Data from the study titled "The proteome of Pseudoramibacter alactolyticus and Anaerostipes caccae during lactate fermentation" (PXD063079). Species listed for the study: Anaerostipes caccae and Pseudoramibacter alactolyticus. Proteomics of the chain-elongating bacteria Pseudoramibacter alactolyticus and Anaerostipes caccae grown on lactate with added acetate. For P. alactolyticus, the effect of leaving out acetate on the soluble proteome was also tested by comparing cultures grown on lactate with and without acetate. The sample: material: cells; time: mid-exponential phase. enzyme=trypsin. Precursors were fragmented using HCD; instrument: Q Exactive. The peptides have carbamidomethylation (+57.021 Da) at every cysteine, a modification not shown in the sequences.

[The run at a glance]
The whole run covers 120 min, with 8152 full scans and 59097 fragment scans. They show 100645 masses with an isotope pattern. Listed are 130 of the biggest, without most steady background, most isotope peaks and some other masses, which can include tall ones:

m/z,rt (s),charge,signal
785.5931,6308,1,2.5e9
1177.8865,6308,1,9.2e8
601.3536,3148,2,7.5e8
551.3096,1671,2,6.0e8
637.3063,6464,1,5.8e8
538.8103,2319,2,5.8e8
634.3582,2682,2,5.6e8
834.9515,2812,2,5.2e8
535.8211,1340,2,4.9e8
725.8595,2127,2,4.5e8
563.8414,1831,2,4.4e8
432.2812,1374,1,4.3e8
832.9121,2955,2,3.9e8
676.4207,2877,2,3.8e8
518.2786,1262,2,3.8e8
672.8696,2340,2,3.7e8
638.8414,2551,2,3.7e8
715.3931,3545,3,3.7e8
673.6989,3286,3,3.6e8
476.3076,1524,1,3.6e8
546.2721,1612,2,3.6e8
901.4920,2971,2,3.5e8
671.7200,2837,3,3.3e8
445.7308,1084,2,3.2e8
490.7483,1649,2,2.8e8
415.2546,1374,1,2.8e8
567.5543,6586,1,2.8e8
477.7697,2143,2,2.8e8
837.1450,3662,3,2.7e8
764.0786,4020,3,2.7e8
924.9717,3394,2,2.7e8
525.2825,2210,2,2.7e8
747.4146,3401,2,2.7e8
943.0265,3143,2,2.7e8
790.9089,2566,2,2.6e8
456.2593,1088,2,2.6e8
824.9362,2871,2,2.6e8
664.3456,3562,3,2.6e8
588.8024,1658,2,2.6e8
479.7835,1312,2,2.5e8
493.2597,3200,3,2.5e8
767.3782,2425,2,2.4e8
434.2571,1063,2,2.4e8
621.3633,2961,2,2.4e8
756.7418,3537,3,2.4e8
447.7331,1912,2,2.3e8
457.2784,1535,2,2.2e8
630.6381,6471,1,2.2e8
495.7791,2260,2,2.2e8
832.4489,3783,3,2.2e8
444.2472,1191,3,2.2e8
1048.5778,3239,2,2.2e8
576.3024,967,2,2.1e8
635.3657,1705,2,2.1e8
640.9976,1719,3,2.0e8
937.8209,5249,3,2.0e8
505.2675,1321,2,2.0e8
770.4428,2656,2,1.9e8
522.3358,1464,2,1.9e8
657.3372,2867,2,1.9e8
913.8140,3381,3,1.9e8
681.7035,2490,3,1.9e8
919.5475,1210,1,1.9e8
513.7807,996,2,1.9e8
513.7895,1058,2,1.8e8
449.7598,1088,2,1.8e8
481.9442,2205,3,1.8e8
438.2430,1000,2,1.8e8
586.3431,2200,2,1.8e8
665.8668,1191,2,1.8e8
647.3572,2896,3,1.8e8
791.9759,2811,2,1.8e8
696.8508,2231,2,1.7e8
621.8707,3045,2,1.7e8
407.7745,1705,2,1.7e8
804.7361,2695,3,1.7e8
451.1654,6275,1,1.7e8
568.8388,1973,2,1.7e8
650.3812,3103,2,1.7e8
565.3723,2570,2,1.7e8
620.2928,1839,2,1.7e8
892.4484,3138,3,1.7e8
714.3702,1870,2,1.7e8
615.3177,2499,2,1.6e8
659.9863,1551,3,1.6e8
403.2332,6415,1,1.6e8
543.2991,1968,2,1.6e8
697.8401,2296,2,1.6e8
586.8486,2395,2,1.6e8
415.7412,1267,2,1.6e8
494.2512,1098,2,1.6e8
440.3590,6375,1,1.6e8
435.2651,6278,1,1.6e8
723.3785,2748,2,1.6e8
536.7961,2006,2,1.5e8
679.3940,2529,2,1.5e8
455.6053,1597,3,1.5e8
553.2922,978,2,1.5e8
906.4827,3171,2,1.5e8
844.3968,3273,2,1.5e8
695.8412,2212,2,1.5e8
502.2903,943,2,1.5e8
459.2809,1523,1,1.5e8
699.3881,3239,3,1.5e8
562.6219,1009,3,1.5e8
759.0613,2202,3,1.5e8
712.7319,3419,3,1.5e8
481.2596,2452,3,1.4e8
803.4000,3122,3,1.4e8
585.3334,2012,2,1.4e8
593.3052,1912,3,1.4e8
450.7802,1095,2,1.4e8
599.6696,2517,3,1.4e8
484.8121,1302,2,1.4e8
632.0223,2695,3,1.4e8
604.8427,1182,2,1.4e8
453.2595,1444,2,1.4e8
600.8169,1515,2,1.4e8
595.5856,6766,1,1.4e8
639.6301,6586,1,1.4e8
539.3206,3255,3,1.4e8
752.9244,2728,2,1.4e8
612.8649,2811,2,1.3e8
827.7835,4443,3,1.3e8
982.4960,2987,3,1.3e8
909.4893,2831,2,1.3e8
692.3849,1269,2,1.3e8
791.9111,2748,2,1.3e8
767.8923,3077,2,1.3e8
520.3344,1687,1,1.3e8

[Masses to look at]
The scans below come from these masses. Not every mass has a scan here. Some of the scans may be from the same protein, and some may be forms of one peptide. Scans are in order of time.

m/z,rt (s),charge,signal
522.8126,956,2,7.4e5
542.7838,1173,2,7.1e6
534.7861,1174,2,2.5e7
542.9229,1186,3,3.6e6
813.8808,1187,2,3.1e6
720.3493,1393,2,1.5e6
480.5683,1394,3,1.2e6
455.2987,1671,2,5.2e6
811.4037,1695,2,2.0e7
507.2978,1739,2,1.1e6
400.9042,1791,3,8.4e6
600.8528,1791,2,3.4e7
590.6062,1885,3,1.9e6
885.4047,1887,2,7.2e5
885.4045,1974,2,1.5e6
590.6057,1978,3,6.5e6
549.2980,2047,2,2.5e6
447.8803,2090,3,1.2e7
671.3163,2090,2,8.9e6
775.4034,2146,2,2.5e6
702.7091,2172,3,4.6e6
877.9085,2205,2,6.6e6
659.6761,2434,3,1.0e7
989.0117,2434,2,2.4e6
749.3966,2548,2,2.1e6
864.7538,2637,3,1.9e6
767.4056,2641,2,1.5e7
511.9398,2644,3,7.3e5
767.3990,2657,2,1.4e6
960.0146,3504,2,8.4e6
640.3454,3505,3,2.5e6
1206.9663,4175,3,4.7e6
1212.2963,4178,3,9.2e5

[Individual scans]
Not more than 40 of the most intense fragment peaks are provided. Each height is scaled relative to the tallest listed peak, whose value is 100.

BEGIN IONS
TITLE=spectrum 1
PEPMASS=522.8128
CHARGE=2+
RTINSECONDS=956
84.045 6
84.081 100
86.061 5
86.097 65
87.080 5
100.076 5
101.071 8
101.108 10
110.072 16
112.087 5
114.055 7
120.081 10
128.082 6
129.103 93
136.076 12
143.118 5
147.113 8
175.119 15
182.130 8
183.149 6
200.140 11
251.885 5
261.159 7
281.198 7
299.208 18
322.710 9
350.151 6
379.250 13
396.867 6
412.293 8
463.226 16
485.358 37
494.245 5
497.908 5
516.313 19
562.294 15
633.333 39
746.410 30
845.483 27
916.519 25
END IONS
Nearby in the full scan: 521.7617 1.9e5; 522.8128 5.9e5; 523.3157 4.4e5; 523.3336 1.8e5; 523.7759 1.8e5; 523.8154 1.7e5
Interpreted peaks: imm K-NH3 84.081 | imm L/I 86.097 | y6 633.333 | y7 746.410 | y8 845.483 | y9 916.519 | b3 299.208 | y4 463.226 | y1 175.119 | y5 562.294 | b2 200.140 | a1 101.108 | b2-H2O 182.130 | b4 412.293 | b3-H2O 281.198 | imm R-NH3 112.087
Proposed peptides:
#1 KAVIAVSSNR [99%]
Source protein: ATP synthase gamma chain (atpG, B0MFM6, Anaerostipes caccae)

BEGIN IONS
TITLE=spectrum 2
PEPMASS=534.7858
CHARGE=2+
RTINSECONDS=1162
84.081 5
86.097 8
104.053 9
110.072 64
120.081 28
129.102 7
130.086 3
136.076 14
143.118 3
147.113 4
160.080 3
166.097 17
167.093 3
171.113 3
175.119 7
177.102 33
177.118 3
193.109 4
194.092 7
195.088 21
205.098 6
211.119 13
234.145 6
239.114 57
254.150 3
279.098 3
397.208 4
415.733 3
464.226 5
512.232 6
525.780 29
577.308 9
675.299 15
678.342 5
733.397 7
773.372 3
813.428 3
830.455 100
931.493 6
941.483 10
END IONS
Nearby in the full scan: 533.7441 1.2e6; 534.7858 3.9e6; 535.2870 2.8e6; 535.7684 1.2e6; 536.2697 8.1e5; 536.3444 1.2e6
Interpreted peaks: y8 830.455 | imm H 110.072 | b2 239.114 | prec-H2O²⁺ 525.780 | a2 211.119 | imm M 104.053 | y5 577.308 | imm L/I 86.097 | y1 175.119 | y7 733.397 | y9 931.493 | y4 464.226 | internal PGV 254.150 | y8-NH3 813.428 | y8²⁺ 415.733
Proposed peptides:
#1 HTPGVLSMAR [99%]
Source protein: Peptidyl-prolyl cis-trans isomerase (ANACAC_00836, B0MBA9, Anaerostipes caccae)

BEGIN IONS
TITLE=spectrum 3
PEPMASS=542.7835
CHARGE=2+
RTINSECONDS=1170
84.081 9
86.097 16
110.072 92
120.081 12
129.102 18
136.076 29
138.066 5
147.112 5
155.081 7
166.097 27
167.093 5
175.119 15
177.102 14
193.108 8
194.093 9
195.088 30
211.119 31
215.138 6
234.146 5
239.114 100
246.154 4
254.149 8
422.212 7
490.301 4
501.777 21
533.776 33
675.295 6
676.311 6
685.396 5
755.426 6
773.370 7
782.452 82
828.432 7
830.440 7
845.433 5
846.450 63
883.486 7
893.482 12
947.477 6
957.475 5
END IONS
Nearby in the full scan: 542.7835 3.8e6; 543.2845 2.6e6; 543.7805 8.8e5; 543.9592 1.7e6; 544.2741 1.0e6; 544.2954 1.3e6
Relative to scan 2, this peptide measures about 16.00 Da heavier. Recurring here: scan 2's b2 and y1. Moved by the same mass: that scan's y8 to 846.450.
Interpreted peaks: b2 239.114 | imm H 110.072 | y8-CH4SO 782.452 | y8 846.450 | prec-H2O²⁺ 533.776 | a2 211.119 | imm L/I 86.097 | y1 175.119 | internal PGV 254.149 | y8-H2O 828.432 | internal PG 155.081 | y7-CH4SO 685.396 | y2 246.154
Proposed peptides:
#1 HTPGVLSM[Oxidation]AR [90%]
Source protein: Peptidyl-prolyl cis-trans isomerase (ANACAC_00836, B0MBA9, Anaerostipes caccae)

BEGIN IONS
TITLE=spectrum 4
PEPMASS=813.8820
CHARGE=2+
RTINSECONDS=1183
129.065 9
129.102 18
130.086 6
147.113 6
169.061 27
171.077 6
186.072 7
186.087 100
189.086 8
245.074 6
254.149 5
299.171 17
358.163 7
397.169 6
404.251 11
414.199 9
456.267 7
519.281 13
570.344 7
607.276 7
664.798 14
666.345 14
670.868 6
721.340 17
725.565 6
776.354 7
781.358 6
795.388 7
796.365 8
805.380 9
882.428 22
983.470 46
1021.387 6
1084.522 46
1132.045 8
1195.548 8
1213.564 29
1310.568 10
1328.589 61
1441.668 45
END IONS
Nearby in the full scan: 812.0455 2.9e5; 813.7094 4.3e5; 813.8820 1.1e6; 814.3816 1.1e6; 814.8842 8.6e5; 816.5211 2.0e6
Interpreted peaks: b2 186.087 | y11 1328.589 | y8 983.470 | y9 1084.522 | y12 1441.668 | y10 1213.564 | b2-NH3 169.061 | y7 882.428 | y1-H2O 129.102 | y12²⁺ 721.340 | b3 299.171 | y5 666.345 | y11²⁺ 664.798 | y4 519.281 | y3 404.251 | y11-H2O 1310.568 | prec-NH3²⁺ 805.380 | b4 414.199 | y10-H2O 1195.548 | internal TS 189.086 | internal LDE 358.163 | y10²⁺ 607.276 | y6 795.388 | y13-H2O²⁺ 776.354 | y1 147.113 | y1-NH3 130.086 | b4-NH3 397.169 | internal TS-H2O 171.077
Proposed peptides:
#1 GQLDETTSEFDKEK [99%]
Source protein: Chaperonin GroEL (groL, B0MGN8, Anaerostipes caccae)

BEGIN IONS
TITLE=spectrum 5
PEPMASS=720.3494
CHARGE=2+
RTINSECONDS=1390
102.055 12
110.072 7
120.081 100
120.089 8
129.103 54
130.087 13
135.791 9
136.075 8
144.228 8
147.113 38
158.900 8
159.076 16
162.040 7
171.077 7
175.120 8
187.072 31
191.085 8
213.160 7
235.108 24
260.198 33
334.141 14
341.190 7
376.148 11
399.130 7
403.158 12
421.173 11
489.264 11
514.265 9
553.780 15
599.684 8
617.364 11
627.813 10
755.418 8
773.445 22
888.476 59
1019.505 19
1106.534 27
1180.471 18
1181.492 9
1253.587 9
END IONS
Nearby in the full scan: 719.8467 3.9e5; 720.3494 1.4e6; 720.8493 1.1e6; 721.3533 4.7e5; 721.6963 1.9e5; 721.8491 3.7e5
Interpreted peaks: imm F 120.081 | y8 888.476 | y1-H2O 129.103 | y1 147.113 | y2 260.198 | b2 187.072 | internal FS 235.108 | y7 773.445 | y9 1019.505 | a2 159.076 | y10²⁺ 553.780 | b3 334.141 | y1-NH3 130.087 | imm E 102.055 | b4-H2O 403.158 | y4 489.264 | y5 617.364 | b4 421.173
Proposed peptides:
#1 GEFSMN[Deamidated]GVKNDLK [99%]
Source protein: Peptidyl-prolyl cis-trans isomerase (ANACAC_00836, B0MBA9, Anaerostipes caccae)

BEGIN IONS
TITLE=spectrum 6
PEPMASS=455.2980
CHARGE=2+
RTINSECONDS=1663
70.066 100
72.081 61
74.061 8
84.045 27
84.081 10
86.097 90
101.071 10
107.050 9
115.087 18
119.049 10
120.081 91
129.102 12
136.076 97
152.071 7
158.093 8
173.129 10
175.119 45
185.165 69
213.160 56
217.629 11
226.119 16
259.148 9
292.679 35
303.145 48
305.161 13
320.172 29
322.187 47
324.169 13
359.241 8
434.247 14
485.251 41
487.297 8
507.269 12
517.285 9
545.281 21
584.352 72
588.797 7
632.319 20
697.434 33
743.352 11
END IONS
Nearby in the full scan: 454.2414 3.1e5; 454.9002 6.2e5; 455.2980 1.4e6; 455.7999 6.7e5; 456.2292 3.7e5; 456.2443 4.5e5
Interpreted peaks: imm P 70.066 | imm L/I 86.097 | y5 584.352 | a2 185.165 | imm V 72.081 | b2 213.160 | y1 175.119 | y5²⁺ 292.679 | y6 697.434 | imm Q-NH3 84.045 | internal PQ 226.119 | imm Q 101.071 | y3 359.241 | y4 487.297 | y1-NH3 158.093
Proposed peptides:
#1 VILPQAIR [99%]
Source protein: ABC transporter, permease protein (ANACAC_00233, B0M9L4, Anaerostipes caccae)

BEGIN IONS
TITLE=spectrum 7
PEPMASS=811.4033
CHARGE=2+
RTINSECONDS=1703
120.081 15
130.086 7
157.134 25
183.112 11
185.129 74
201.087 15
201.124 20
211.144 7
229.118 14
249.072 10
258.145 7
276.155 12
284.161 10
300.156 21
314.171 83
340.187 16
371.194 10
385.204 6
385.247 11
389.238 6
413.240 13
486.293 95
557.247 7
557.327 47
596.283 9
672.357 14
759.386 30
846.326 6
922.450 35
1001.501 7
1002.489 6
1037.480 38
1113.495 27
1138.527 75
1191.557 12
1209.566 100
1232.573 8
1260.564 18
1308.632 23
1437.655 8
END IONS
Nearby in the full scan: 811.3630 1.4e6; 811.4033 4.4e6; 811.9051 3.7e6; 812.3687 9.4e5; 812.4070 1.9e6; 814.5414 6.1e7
Interpreted peaks: y11 1209.566 | y4 486.293 | b3 314.171 | y10 1138.527 | b2 185.129 | y5 557.327 | y9 1037.480 | y8 922.450 | y7 759.386 | a2 157.134 | y12 1308.632 | internal AEV 300.156 | internal EV-CO 201.124 | internal PLE 340.187 | internal AE 201.087 | internal EV 229.118 | y6 672.357 | b4 413.240 | y2 276.155 | y11-H2O 1191.557 | a4 385.247 | y7-H2O²⁺ 371.194 | y11-H2O²⁺ 596.283 | internal PL 211.144 | y2-H2O 258.145 | y1-NH3 130.086 | y3 389.238
Proposed peptides:
#1 LAEVATDYSDAPLEK [99%]
Source protein: Peptidyl-prolyl cis-trans isomerase (ANACAC_00836, B0MBA9, Anaerostipes caccae)

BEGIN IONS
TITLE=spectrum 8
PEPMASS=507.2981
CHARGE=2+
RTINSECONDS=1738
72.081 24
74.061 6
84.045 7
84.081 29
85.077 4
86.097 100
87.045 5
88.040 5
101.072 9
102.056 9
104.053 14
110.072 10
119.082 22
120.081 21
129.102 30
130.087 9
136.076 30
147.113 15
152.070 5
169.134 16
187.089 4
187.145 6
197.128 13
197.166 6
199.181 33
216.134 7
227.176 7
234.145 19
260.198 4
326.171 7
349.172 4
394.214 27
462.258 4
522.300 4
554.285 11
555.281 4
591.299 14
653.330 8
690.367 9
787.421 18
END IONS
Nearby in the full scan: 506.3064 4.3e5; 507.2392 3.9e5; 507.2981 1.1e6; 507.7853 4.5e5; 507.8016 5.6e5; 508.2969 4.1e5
Interpreted peaks: imm L/I 86.097 | a2 199.181 | y1-H2O 129.102 | imm K-NH3 84.081 | y7²⁺ 394.214 | imm V 72.081 | y2 234.145 | y7 787.421 | internal PV-CO 169.134 | y1 147.113 | y5 591.299 | internal PV 197.128 | internal PVEID 554.285 | y6 690.367 | y1-NH3 130.087 | imm E 102.056 | y2-H2O 216.134 | internal PVE 326.171 | imm E-H2O 84.045 | b2 227.176 | imm D 88.040 | y4 462.258 | y3 349.172
Proposed peptides:
#1 LLPVEIDSK [99%]
Source protein: ATP synthase gamma chain (atpG, B0MFM6, Anaerostipes caccae)

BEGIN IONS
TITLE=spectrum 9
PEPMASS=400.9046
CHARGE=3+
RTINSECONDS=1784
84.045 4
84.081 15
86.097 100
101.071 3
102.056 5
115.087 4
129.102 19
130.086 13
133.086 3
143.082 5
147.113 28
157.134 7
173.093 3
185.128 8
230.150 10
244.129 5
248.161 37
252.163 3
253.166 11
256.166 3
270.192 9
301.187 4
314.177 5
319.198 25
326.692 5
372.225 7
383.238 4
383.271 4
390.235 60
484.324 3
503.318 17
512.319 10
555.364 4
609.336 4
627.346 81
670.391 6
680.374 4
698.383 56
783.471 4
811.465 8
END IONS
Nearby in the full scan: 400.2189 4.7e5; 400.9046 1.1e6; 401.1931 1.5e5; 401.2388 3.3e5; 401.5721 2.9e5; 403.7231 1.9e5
Interpreted peaks: imm L/I 86.097 | b5 627.346 | y4 390.235 | b6 698.383 | y2 248.161 | y1 147.113 | y3 319.198 | y1-H2O 129.102 | y5 503.318 | imm K-NH3 84.081 | y1-NH3 130.086 | b2-NH3 253.166 | b4 512.319 | y2-H2O 230.150 | b2 270.192 | b7 811.465 | internal AL 185.128 | internal AL-CO 157.134 | y4-H2O 372.225 | a6 670.391 | internal AA 143.082 | imm E 102.056 | internal AAT 244.129 | b5²⁺ 314.177 | b5-H2O 609.336 | internal AA-CO 115.087 | y3-H2O 301.187 | b6-H2O 680.374 | a7 783.471 | imm E-H2O 84.045 | internal AT 173.093 | a4 484.324 | internal ALA 256.166 | y5²⁺ 252.163
Proposed peptides:
#1 LRLEDALAATK [99%]
Source protein: Chaperonin GroEL (groL, B0MGN8, Anaerostipes caccae)

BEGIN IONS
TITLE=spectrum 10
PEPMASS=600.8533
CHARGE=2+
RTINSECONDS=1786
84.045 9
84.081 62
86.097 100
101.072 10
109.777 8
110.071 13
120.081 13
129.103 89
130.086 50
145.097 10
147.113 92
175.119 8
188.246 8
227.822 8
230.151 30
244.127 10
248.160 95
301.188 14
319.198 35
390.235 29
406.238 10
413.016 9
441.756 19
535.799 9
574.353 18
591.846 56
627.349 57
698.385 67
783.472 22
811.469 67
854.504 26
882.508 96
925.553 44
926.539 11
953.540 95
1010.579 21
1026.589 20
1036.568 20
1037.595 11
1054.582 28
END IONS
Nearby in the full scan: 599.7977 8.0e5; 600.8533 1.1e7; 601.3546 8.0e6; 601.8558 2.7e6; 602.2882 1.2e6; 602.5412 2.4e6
The same neutral mass as scan 9, at another charge and at about the same time. Shared peaks include scan 9's b5, b6, b7, y1, y2, y3 and y4.
Interpreted peaks: imm L/I 86.097 | b8 882.508 | y2 248.160 | b9 953.540 | y1 147.113 | y1-H2O 129.103 | b7 811.469 | b6 698.385 | imm K-NH3 84.081 | b5 627.349 | prec-H2O²⁺ 591.846 | y1-NH3 130.086 | a9 925.553 | y3 319.198 | y2-H2O 230.151 | y4 390.235 | b10 1054.582 | a7 783.472 | a10 1026.589 | b8²⁺ 441.756 | y6 574.353 | y3-H2O 301.188 | b7²⁺ 406.238 | internal AAT 244.127 | y10-NH3²⁺ 535.799 | imm E-H2O 84.045
Proposed peptides:
#1 LRLEDALAATK [99%]
Source protein: Chaperonin GroEL (groL, B0MGN8, Anaerostipes caccae)

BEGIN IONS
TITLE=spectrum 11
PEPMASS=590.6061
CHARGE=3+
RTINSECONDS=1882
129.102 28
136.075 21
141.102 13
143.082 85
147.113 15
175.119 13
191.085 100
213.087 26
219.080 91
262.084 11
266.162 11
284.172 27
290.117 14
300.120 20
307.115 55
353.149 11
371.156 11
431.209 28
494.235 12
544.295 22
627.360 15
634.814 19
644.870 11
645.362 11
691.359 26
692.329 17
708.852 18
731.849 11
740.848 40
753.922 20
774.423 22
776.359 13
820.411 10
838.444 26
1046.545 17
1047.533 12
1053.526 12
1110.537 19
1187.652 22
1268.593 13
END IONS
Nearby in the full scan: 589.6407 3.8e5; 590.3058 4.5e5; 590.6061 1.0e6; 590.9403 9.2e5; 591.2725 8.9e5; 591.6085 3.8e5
Interpreted peaks: a2 191.085 | b2 219.080 | y13²⁺ 740.848 | y3 431.209 | y1-H2O 129.102 | y2 284.172 | y6 838.444 | internal PD 213.087 | y5 691.359 | y4 544.295 | internal PDS 300.120 | y11²⁺ 634.814 | y9 1110.537 | y13-CH4SO²⁺ 708.852 | y12²⁺ 692.329 | y9-CH4SO 1046.545 | y1 147.113 | y5-CH4SO 627.360 | b3 290.117 | y14²⁺ 776.359 | y11 1268.593 | y13³⁺ 494.235 | y8 1053.526 | internal APDS 371.156 | y13-H2O²⁺ 731.849 | y2-H2O 266.162
Proposed peptides:
#1 SMAPDSAGSQFFIM[Oxidation]HK [99%]
Source protein: Peptidyl-prolyl cis-trans isomerase (ANACAC_00836, B0MBA9, Anaerostipes caccae)

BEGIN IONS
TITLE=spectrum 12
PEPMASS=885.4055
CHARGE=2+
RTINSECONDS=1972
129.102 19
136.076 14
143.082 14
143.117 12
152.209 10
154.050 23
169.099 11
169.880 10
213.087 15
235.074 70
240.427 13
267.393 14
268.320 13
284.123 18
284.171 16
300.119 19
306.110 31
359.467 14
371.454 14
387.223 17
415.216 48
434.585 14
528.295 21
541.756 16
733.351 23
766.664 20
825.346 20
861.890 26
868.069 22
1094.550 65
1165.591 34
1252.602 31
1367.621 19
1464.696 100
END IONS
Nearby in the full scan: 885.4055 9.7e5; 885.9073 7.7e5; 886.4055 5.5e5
Interpreted peaks: y13 1464.696 | b2 235.074 | y9 1094.550 | y3 415.216 | y10 1165.591 | y11 1252.602 | b3 306.110 | y4 528.295 | y1-H2O 129.102 | y12 1367.621 | internal PDS 300.119 | internal APD 284.123 | y2 284.171 | internal PD 213.087 | internal AP 169.099
Proposed peptides:
#1 SM[Oxidation]APDSAGSQFFIMHK [99%]
Source protein: Peptidyl-prolyl cis-trans isomerase (ANACAC_00836, B0MBA9, Anaerostipes caccae)

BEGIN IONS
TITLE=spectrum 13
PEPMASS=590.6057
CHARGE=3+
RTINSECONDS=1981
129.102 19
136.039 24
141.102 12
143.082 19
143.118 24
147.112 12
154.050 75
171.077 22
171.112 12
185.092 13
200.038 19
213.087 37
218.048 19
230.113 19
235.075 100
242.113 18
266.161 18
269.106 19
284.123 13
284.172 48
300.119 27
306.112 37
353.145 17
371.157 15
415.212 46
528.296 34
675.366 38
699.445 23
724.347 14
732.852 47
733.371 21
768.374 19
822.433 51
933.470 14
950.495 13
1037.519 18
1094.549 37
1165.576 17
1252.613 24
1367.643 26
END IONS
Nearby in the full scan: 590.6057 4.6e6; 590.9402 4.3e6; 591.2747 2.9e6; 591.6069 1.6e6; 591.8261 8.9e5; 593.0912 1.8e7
Same neutral mass as scan 12, at another charge and at about the same time. The peaks in common include scan 12's b3, y2, y3, y4, y9, y10, y11 and y12.
Interpreted peaks: b2 235.075 | y6 822.433 | y2 284.172 | y13²⁺ 732.852 | y3 415.212 | y5 675.366 | y9 1094.549 | b3 306.112 | internal PD 213.087 | y4 528.296 | internal PDS 300.119 | y12 1367.643 | y11 1252.613 | b2-CH4SO 171.077 | y14²⁺ 768.374 | internal MH 269.106 | y1-H2O 129.102 | b3-CH4SO 242.113 | y2-H2O 266.161 | y8 1037.519 | y10 1165.576 | internal APDS 371.157 | y7-NH3 933.470 | internal PD-CO 185.092 | internal APD 284.123 | y7 950.495 | y1 147.112
Proposed peptides:
#1 SM[Oxidation]APDSAGSQFFIMHK [99%]
Source protein: Peptidyl-prolyl cis-trans isomerase (ANACAC_00836, B0MBA9, Anaerostipes caccae)

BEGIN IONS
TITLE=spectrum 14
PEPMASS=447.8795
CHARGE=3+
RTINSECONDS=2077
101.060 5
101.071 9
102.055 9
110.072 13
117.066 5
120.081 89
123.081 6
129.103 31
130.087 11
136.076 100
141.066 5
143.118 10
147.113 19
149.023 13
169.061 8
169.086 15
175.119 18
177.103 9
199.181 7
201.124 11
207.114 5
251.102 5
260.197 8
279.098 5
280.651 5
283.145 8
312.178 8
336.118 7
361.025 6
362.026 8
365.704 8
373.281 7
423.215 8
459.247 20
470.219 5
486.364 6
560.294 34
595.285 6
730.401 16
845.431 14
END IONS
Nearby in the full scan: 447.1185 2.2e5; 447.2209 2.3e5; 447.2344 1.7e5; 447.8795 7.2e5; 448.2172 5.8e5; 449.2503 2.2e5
Interpreted peaks: imm Y 136.076 | imm F 120.081 | y4 560.294 | y3 459.247 | y1 175.119 | y6 730.401 | y7 845.431 | imm H 110.072 | a1 102.055 | y6²⁺ 365.704 | y7²⁺ 423.215 | y2 312.178 | b2-H2O 169.061 | internal YDG 336.118 | internal YD 279.098 | y4²⁺ 280.651 | internal YD-CO 251.102
Proposed peptides:
#1 EGFYDGLTFHR [99%]
Source protein: Peptidyl-prolyl cis-trans isomerase (ANACAC_00836, B0MBA9, Anaerostipes caccae)

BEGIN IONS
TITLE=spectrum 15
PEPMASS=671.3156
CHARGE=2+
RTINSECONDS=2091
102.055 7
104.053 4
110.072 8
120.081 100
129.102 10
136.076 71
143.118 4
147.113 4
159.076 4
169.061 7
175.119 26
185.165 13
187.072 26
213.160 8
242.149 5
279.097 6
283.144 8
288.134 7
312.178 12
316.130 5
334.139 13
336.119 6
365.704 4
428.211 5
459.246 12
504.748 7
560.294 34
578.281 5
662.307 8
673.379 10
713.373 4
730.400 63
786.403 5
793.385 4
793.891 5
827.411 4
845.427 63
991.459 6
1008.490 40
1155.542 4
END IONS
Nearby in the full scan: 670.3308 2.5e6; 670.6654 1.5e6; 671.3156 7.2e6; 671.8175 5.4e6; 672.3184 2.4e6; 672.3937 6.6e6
Same neutral mass as scan 14, in a different charge state and at about the same time. The peaks in common include that scan's y1, y2, y3, y4, y6, y6²⁺ and y7.
Interpreted peaks: imm F 120.081 | imm Y 136.076 | y6 730.400 | y7 845.427 | y8 1008.490 | y4 560.294 | b2 187.072 | y1 175.119 | b3 334.139 | y3 459.246 | y2 312.178 | y5 673.379 | prec-H2O²⁺ 662.307 | imm H 110.072 | b2-H2O 169.061 | a1 102.055 | y8²⁺ 504.748 | internal YD 279.097 | internal YDG 336.119 | y8-NH3 991.459 | b3-H2O 316.130 | y9²⁺ 578.281 | y7-H2O 827.411 | a2 159.076 | y6²⁺ 365.704 | y6-NH3 713.373
Proposed peptides:
#1 EGFYDGLTFHR [99%]
Source protein: Peptidyl-prolyl cis-trans isomerase (ANACAC_00836, B0MBA9, Anaerostipes caccae)

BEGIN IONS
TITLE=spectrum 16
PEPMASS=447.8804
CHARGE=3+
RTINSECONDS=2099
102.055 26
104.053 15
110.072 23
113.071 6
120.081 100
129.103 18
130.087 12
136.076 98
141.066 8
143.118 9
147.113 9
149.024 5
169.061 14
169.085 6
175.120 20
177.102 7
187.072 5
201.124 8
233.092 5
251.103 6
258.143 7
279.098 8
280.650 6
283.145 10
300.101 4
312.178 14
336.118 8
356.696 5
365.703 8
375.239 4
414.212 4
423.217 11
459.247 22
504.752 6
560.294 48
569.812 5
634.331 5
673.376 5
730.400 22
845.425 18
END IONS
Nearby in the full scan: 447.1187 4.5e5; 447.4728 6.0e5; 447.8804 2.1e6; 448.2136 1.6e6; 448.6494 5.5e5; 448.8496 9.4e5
The same precursor as scan 14 and at about the same time. The peaks in common include scan 14's y2, y3, y4, y4²⁺, y6, y6²⁺, y7 and y7²⁺.
Interpreted peaks: imm F 120.081 | imm Y 136.076 | y4 560.294 | a1 102.055 | imm H 110.072 | y3 459.247 | y6 730.400 | y1 175.120 | y7 845.425 | y2 312.178 | b2-H2O 169.061 | y7²⁺ 423.217 | internal YDG 336.118 | y6²⁺ 365.703 | internal YD 279.098 | y8²⁺ 504.752 | internal YD-CO 251.103 | y4²⁺ 280.650 | y5 673.376 | y6-H2O²⁺ 356.696 | b2 187.072 | y7-H2O²⁺ 414.212
Proposed peptides:
#1 EGFYDGLTFHR [99%]
Source protein: Peptidyl-prolyl cis-trans isomerase (ANACAC_00836, B0MBA9, Anaerostipes caccae)

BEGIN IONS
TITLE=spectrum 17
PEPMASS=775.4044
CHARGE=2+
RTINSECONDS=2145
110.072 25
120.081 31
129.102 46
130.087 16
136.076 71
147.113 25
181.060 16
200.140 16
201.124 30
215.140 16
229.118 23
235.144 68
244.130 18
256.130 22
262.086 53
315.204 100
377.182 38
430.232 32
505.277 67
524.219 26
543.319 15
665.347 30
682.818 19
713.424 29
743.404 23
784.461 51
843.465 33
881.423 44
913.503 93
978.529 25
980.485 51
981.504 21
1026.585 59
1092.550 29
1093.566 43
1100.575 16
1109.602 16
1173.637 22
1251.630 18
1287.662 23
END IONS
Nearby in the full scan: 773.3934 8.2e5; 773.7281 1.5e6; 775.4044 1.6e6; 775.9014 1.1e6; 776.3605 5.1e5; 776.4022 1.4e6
Interpreted peaks: y3 315.204 | y9 913.503 | imm Y 136.076 | a2 235.144 | y10-NH3²⁺ 505.277 | y10 1026.585 | internal NM[Oxidation] 262.086 | y8 784.461 | y1-H2O 129.102 | b3 377.182 | y4 430.232 | y2-NH3 201.124 | y7 713.424 | b4 524.219 | y1 147.113 | internal ID 229.118 | prec-CH4SO²⁺ 743.404 | y12 1287.662 | y11 1173.637 | y1-NH3 130.087 | y2-H2O 200.140 | y5 543.319
Proposed peptides:
#1 YVNM[Oxidation]IEAGIIDPAK [99%]
Source protein: Chaperonin GroEL (groL, B0MGN8, Anaerostipes caccae)

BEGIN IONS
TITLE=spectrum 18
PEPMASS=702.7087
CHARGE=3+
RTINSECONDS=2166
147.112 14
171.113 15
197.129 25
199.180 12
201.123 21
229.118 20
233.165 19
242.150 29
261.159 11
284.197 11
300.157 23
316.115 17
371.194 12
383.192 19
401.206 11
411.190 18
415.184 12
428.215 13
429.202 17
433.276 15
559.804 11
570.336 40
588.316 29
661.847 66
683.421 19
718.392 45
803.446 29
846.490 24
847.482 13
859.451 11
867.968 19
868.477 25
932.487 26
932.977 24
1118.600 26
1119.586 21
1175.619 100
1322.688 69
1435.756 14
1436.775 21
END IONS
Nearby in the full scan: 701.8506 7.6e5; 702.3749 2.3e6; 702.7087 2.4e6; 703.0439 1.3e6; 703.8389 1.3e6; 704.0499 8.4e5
Interpreted peaks: y12 1175.619 | y13 1322.688 | y13²⁺ 661.847 | y14²⁺ 718.392 | y5 570.336 | b3 242.150 | y12²⁺ 588.316 | y16²⁺ 803.446 | y18²⁺ 932.487 | y11 1118.600 | y17²⁺+i 868.477 | y7 846.490 | internal AVE 300.157 | internal VE-CO 201.123 | internal VE 229.118 | internal IF-CO 233.165 | y6 683.421 | y17²⁺ 867.968 | internal EEG 316.115 | internal AVEE 429.202 | internal AV 171.113 | y4 433.276 | y1 147.112 | y14 1435.756 | internal VEEG 415.184 | b4 371.194 | internal IF 261.159 | y11²⁺ 559.804 | internal GII 284.197 | y17-NH3²⁺ 859.451
Proposed peptides:
#1 AAVEEGIIFGGGSAYIHASKK picked at isotope +1 [99%]
Source protein: Chaperonin GroEL (groL, B0MGN8, Anaerostipes caccae)

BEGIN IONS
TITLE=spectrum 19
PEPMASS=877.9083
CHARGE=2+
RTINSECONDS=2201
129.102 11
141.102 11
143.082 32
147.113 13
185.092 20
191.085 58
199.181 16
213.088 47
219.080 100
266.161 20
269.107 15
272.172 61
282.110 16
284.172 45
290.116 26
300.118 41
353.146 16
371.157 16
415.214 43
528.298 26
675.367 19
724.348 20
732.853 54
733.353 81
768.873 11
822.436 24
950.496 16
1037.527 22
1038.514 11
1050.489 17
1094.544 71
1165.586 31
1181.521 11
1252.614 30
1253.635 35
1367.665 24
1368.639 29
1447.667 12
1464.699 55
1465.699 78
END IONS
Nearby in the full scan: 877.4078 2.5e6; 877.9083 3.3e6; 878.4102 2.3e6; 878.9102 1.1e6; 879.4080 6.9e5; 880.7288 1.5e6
Interpreted peaks: b2 219.080 | y13²⁺+i 733.353 | y13+i 1465.699 | y9 1094.544 | a2 191.085 | y13 1464.699 | y13²⁺ 732.853 | internal PD 213.088 | y2 284.172 | y3 415.214 | internal PDS 300.118 | y10 1165.586 | y11 1252.614 | y4 528.298 | b3 290.116 | y6 822.436 | y8 1037.527 | internal PD-CO 185.092 | y2-H2O 266.161 | y5 675.367 | internal PDS-H2O 282.110 | internal APDS 371.157 | y7 950.496 | internal MH 269.107 | y1 147.113 | y13-NH3 1447.667 | y1-H2O 129.102
Proposed peptides:
#1 SMAPDSAGSQFFIMHK picked at isotope +1 [99%]
Source protein: Peptidyl-prolyl cis-trans isomerase (ANACAC_00836, B0MBA9, Anaerostipes caccae)

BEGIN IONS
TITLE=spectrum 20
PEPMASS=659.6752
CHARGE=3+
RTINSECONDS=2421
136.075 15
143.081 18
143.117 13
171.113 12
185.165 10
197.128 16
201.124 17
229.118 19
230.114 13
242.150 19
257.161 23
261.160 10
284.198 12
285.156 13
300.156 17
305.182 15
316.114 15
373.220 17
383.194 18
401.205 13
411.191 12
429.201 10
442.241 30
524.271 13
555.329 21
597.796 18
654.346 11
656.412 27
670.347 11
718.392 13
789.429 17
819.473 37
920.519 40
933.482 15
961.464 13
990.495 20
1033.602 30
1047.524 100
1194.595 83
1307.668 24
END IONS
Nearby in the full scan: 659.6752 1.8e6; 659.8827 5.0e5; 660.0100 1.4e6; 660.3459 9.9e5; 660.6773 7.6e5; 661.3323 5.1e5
Interpreted peaks: y11 1047.524 | y12 1194.595 | y4 442.241 | y13 1307.668 | y5 555.329 | y10 990.495 | internal VE 229.118 | b3 242.150 | y12²⁺ 597.796 | b2 143.081 | internal AVE 300.156 | internal VE-CO 201.124 | y7 789.429 | y9 933.482 | internal EEG 316.114 | imm Y 136.075 | y3 305.182 | internal AV-CO 143.117 | y11²⁺ 524.271 | y6 718.392 | internal AV 171.113 | internal GII 284.198 | b7 670.347 | y13²⁺ 654.346 | internal IF 261.160 | internal AVEE 429.201
Proposed peptides:
#1 AAVEEGIIFGGGSAYIHASK [99%]
Source protein: Chaperonin GroEL (groL, B0MGN8, Anaerostipes caccae)

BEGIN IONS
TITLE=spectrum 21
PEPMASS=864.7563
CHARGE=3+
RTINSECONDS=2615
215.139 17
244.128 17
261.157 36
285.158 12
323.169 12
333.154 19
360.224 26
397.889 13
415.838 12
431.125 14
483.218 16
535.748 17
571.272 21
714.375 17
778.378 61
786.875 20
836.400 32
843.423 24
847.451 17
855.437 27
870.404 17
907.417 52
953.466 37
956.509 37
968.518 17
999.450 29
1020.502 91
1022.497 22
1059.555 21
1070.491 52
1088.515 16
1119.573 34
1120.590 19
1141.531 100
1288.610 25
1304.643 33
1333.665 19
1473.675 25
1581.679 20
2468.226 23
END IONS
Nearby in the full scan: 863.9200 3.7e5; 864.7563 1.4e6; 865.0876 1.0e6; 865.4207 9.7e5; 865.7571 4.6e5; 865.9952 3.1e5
Interpreted peaks: b11 1141.531 | y9 1020.502 | y7 778.378 | b10 1070.491 | y8 907.417 | y9-CH4SO 956.509 | y2 261.157 | y10 1119.573 | y12 1304.643 | b8 836.400 | b9 999.450 | y3 360.224 | b14 1473.675 | b12 1288.610 | b16²⁺ 843.423 | b11²⁺ 571.272 | b15²⁺ 786.875 | internal FGQ 333.154 | b10²⁺ 535.748 | y2-NH3 244.128 | y7-CH4SO 714.375 | internal GQV 285.158
Proposed peptides:
#1 TSPHLDGQYAAFGQVIEGM[Oxidation]DVVNK [90%]
Source protein: Peptidyl-prolyl cis-trans isomerase (ANACAC_00836, B0MBA9, Anaerostipes caccae)

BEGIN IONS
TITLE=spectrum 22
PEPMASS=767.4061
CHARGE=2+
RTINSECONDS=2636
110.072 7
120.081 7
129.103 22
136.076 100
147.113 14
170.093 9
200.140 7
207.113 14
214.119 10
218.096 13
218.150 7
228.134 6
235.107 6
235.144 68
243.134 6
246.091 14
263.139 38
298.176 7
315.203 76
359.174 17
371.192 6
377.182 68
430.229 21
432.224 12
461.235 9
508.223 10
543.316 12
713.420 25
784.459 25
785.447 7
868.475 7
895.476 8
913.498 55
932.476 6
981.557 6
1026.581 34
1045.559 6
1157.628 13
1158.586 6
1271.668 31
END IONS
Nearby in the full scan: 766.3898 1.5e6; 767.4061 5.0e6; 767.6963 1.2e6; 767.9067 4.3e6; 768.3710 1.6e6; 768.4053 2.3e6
Compared with scan 17, the neutral mass is about 16.00 Da lighter. The peaks in common include scan 17's y1, y3, y4, y5, y7, y8, y9 and y10. Moved by the same mass: scan 17's b4 to 508.223, y11 to 1157.628, y12 to 1271.668.
Interpreted peaks: imm Y 136.076 | y3 315.203 | b3 377.182 | a2 235.144 | y9 913.498 | b2 263.139 | y10 1026.581 | y12 1271.668 | y8 784.459 | y7 713.420 | y1-H2O 129.103 | y4 430.229 | b3-H2O 359.174 | internal NM 246.091 | y1 147.113 | y11 1157.628 | internal NM-CO 218.096 | y5 543.316 | b4 508.223 | internal VN 214.119 | y3-NH3 298.176 | y2 218.150 | y2-H2O 200.140 | internal IEAG 371.192 | internal IE 243.134
Proposed peptides:
#1 YVNMIEAGIIDPAK [99%]
Source protein: Chaperonin GroEL (groL, B0MGN8, Anaerostipes caccae)

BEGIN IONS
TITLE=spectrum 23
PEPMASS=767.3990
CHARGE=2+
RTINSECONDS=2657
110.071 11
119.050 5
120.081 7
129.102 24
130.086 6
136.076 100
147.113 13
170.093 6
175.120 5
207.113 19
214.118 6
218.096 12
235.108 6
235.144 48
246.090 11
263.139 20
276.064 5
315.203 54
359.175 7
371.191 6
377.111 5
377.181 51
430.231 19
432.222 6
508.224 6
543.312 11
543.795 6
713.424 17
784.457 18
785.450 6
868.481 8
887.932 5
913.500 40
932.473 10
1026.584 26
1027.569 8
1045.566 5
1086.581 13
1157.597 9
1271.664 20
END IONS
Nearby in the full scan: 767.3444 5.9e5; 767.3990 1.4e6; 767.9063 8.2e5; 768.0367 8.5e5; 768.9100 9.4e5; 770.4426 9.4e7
Same precursor as scan 22 and at about the same time. Recurring here: scan 22's y3, y4, y5, y7, y8, y9, y10 and y12.
Interpreted peaks: imm Y 136.076 | y3 315.203 | b3 377.181 | a2 235.144 | y9 913.500 | y10 1026.584 | y1-H2O 129.102 | b2 263.139 | y12 1271.664 | y4 430.231 | y8 784.457 | y7 713.424 | b10-H2O 1086.581 | y1 147.113 | internal NM-CO 218.096 | y5 543.312 | internal NM 246.090 | b3-H2O 359.175 | internal VN 214.118 | internal IEAG 371.191 | b4 508.224 | y1-NH3 130.086
Proposed peptides:
#1 YVNMIEAGIIDPAK [90%]
Source protein: Chaperonin GroEL (groL, B0MGN8, Anaerostipes caccae)

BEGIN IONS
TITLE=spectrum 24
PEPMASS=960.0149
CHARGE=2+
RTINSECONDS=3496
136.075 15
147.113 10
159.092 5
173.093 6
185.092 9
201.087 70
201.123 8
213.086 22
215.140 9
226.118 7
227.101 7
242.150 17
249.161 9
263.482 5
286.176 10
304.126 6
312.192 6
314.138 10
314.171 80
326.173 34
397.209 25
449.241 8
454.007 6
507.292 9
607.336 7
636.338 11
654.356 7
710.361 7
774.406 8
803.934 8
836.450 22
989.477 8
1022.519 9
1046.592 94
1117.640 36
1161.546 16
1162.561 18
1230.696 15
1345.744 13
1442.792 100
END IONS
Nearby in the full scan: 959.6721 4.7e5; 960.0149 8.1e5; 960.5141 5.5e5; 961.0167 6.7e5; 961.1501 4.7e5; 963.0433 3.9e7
Interpreted peaks: y13 1442.792 | y9 1046.592 | b3 314.171 | b2 201.087 | internal PDI 326.173 | internal PDIA 397.209 | y7 836.450 | internal PD 213.086 | y11 1230.696 | imm Y 136.075 | y12 1345.744 | y5 636.338 | a3 286.176 | y1 147.113 | y4 507.292 | internal PD-CO 185.092 | internal IT 215.140 | internal TV 201.123 | internal PIT 312.192 | a2 173.093
Proposed peptides:
#1 AELYPDIAPITVENFVK [98%]
Source protein: Peptidyl-prolyl cis-trans isomerase (ANACAC_00836, B0MBA9, Anaerostipes caccae)

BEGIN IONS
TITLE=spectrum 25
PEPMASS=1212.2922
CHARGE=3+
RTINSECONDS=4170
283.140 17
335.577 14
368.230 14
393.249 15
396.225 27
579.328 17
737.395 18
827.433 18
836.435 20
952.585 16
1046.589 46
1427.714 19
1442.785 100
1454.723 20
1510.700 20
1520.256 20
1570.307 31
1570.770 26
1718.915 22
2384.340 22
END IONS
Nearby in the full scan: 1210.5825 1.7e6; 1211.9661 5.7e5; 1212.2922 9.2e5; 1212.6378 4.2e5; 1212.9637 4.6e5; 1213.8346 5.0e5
Interpreted peaks: y13 1442.785 | y9 1046.589 | y28²⁺ 1570.307 | b4 396.225 | y15 1718.915 | y26-NH3²⁺ 1454.723 | b3 283.140 | y3 393.249 | a4 368.230
Proposed peptides:
#1 ANPIVTITM[Oxidation]EN[Deamidated]GDTIKAELYPDIAPITVENFVK picked at isotope +1 [90%]
Source protein: Peptidyl-prolyl cis-trans isomerase (ANACAC_00836, B0MBA9, Anaerostipes caccae)

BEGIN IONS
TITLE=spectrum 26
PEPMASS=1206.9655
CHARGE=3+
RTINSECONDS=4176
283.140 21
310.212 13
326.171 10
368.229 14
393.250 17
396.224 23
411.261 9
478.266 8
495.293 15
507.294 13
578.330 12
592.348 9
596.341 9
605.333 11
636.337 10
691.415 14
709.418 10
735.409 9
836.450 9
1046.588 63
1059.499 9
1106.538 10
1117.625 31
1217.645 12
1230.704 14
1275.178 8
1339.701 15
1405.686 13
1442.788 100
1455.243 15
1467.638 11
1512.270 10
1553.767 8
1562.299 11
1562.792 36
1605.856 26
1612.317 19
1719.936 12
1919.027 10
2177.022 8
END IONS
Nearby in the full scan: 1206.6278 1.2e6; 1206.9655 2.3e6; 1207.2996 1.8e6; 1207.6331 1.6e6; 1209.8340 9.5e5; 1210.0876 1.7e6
Interpreted peaks: y13 1442.788 | y9 1046.588 | y28²⁺+i 1562.792 | y10 1117.625 | y14 1605.856 | b4 396.224 | b3 283.140 | y3 393.250 | b5 495.293 | y26²⁺ 1455.243 | y11 1230.704 | b7-H2O 691.415 | a4 368.229 | internal PIV 310.212 | y4 507.294 | b6-H2O 578.330 | y28²⁺ 1562.299 | y17 1919.027 | internal PDI 326.171 | b7 709.418 | y5 636.337 | b6 596.341 | y6 735.409 | y7 836.450 | internal PIVT 411.261 | b5-NH3 478.266 | b15-H2O 1553.767
Proposed peptides:
#1 ANPIVTITMEN[Deamidated]GDTIKAELYPDIAPITVENFVK picked at isotope +1 [90%]
Source protein: Peptidyl-prolyl cis-trans isomerase (ANACAC_00836, B0MBA9, Anaerostipes caccae)

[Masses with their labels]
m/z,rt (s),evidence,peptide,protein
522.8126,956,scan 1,KAVIAVSSNR,atpG
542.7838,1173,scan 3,HTPGVLSM[Oxidation]AR,Peptidyl-prolyl cis-trans isomerase (B0MBA9)
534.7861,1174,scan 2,HTPGVLSMAR,Peptidyl-prolyl cis-trans isomerase (B0MBA9)
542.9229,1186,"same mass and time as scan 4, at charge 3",GQLDETTSEFDKEK,groL
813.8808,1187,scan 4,GQLDETTSEFDKEK,groL
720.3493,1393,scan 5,GEFSMN[Deamidated]GVKNDLK,Peptidyl-prolyl cis-trans isomerase (B0MBA9)
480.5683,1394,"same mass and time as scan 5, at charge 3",GEFSMN[Deamidated]GVKNDLK,Peptidyl-prolyl cis-trans isomerase (B0MBA9)
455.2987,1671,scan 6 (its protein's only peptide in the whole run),VILPQAIR,"ABC transporter, permease protein (B0M9L4) (rests on one peptide)"
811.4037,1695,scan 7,LAEVATDYSDAPLEK,Peptidyl-prolyl cis-trans isomerase (B0MBA9)
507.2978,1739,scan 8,LLPVEIDSK,atpG
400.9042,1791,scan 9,LRLEDALAATK,groL
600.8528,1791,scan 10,LRLEDALAATK,groL
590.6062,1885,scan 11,SMAPDSAGSQFFIM[Oxidation]HK,Peptidyl-prolyl cis-trans isomerase (B0MBA9)
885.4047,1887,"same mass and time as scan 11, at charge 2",SMAPDSAGSQFFIM[Oxidation]HK,Peptidyl-prolyl cis-trans isomerase (B0MBA9)
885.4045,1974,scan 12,SM[Oxidation]APDSAGSQFFIMHK,Peptidyl-prolyl cis-trans isomerase (B0MBA9)
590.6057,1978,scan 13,SM[Oxidation]APDSAGSQFFIMHK,Peptidyl-prolyl cis-trans isomerase (B0MBA9)
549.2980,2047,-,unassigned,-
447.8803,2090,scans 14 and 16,EGFYDGLTFHR,Peptidyl-prolyl cis-trans isomerase (B0MBA9)
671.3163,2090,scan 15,EGFYDGLTFHR,Peptidyl-prolyl cis-trans isomerase (B0MBA9)
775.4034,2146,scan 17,YVNM[Oxidation]IEAGIIDPAK,groL
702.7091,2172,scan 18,AAVEEGIIFGGGSAYIHASKK picked at isotope +1,groL
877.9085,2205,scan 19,SMAPDSAGSQFFIMHK picked at isotope +1,Peptidyl-prolyl cis-trans isomerase (B0MBA9)
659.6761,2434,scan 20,AAVEEGIIFGGGSAYIHASK,groL
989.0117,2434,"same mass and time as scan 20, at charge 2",AAVEEGIIFGGGSAYIHASK,groL
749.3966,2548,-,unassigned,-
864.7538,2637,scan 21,TSPHLDGQYAAFGQVIEGM[Oxidation]DVVNK,Peptidyl-prolyl cis-trans isomerase (B0MBA9)
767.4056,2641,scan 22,YVNMIEAGIIDPAK,groL
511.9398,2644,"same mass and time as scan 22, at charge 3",YVNMIEAGIIDPAK,groL
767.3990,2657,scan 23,YVNMIEAGIIDPAK,groL
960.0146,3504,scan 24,AELYPDIAPITVENFVK,Peptidyl-prolyl cis-trans isomerase (B0MBA9)
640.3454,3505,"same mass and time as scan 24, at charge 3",AELYPDIAPITVENFVK,Peptidyl-prolyl cis-trans isomerase (B0MBA9)
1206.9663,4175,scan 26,ANPIVTITMEN[Deamidated]GDTIKAELYPDIAPITVENFVK picked at isotope +1,Peptidyl-prolyl cis-trans isomerase (B0MBA9)
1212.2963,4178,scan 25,ANPIVTITM[Oxidation]EN[Deamidated]GDTIKAELYPDIAPITVENFVK picked at isotope +1,Peptidyl-prolyl cis-trans isomerase (B0MBA9)

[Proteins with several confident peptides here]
- Scans 1 and 8: 2 peptides of ATP synthase gamma chain (atpG, B0MFM6, Anaerostipes caccae). These scans cover residues 76-85 and 184-192 of its 285 residues.
- Scans 2, 3, 5, 7, 11, 12, 13, 14, 15, 16, 19, 21, 24, 25 and 26: 8 peptides of Peptidyl-prolyl cis-trans isomerase (ANACAC_00836, B0MBA9, Anaerostipes caccae). These scans cover residues 2-34, 38-48 and 74-151 of its 161 residues.
- Scans 4, 9, 10, 17, 18, 20, 22 and 23: 5 peptides of Chaperonin GroEL (groL, B0MGN8, Anaerostipes caccae). These scans cover residues 349-362, 392-423 and 484-497 of its 542 residues.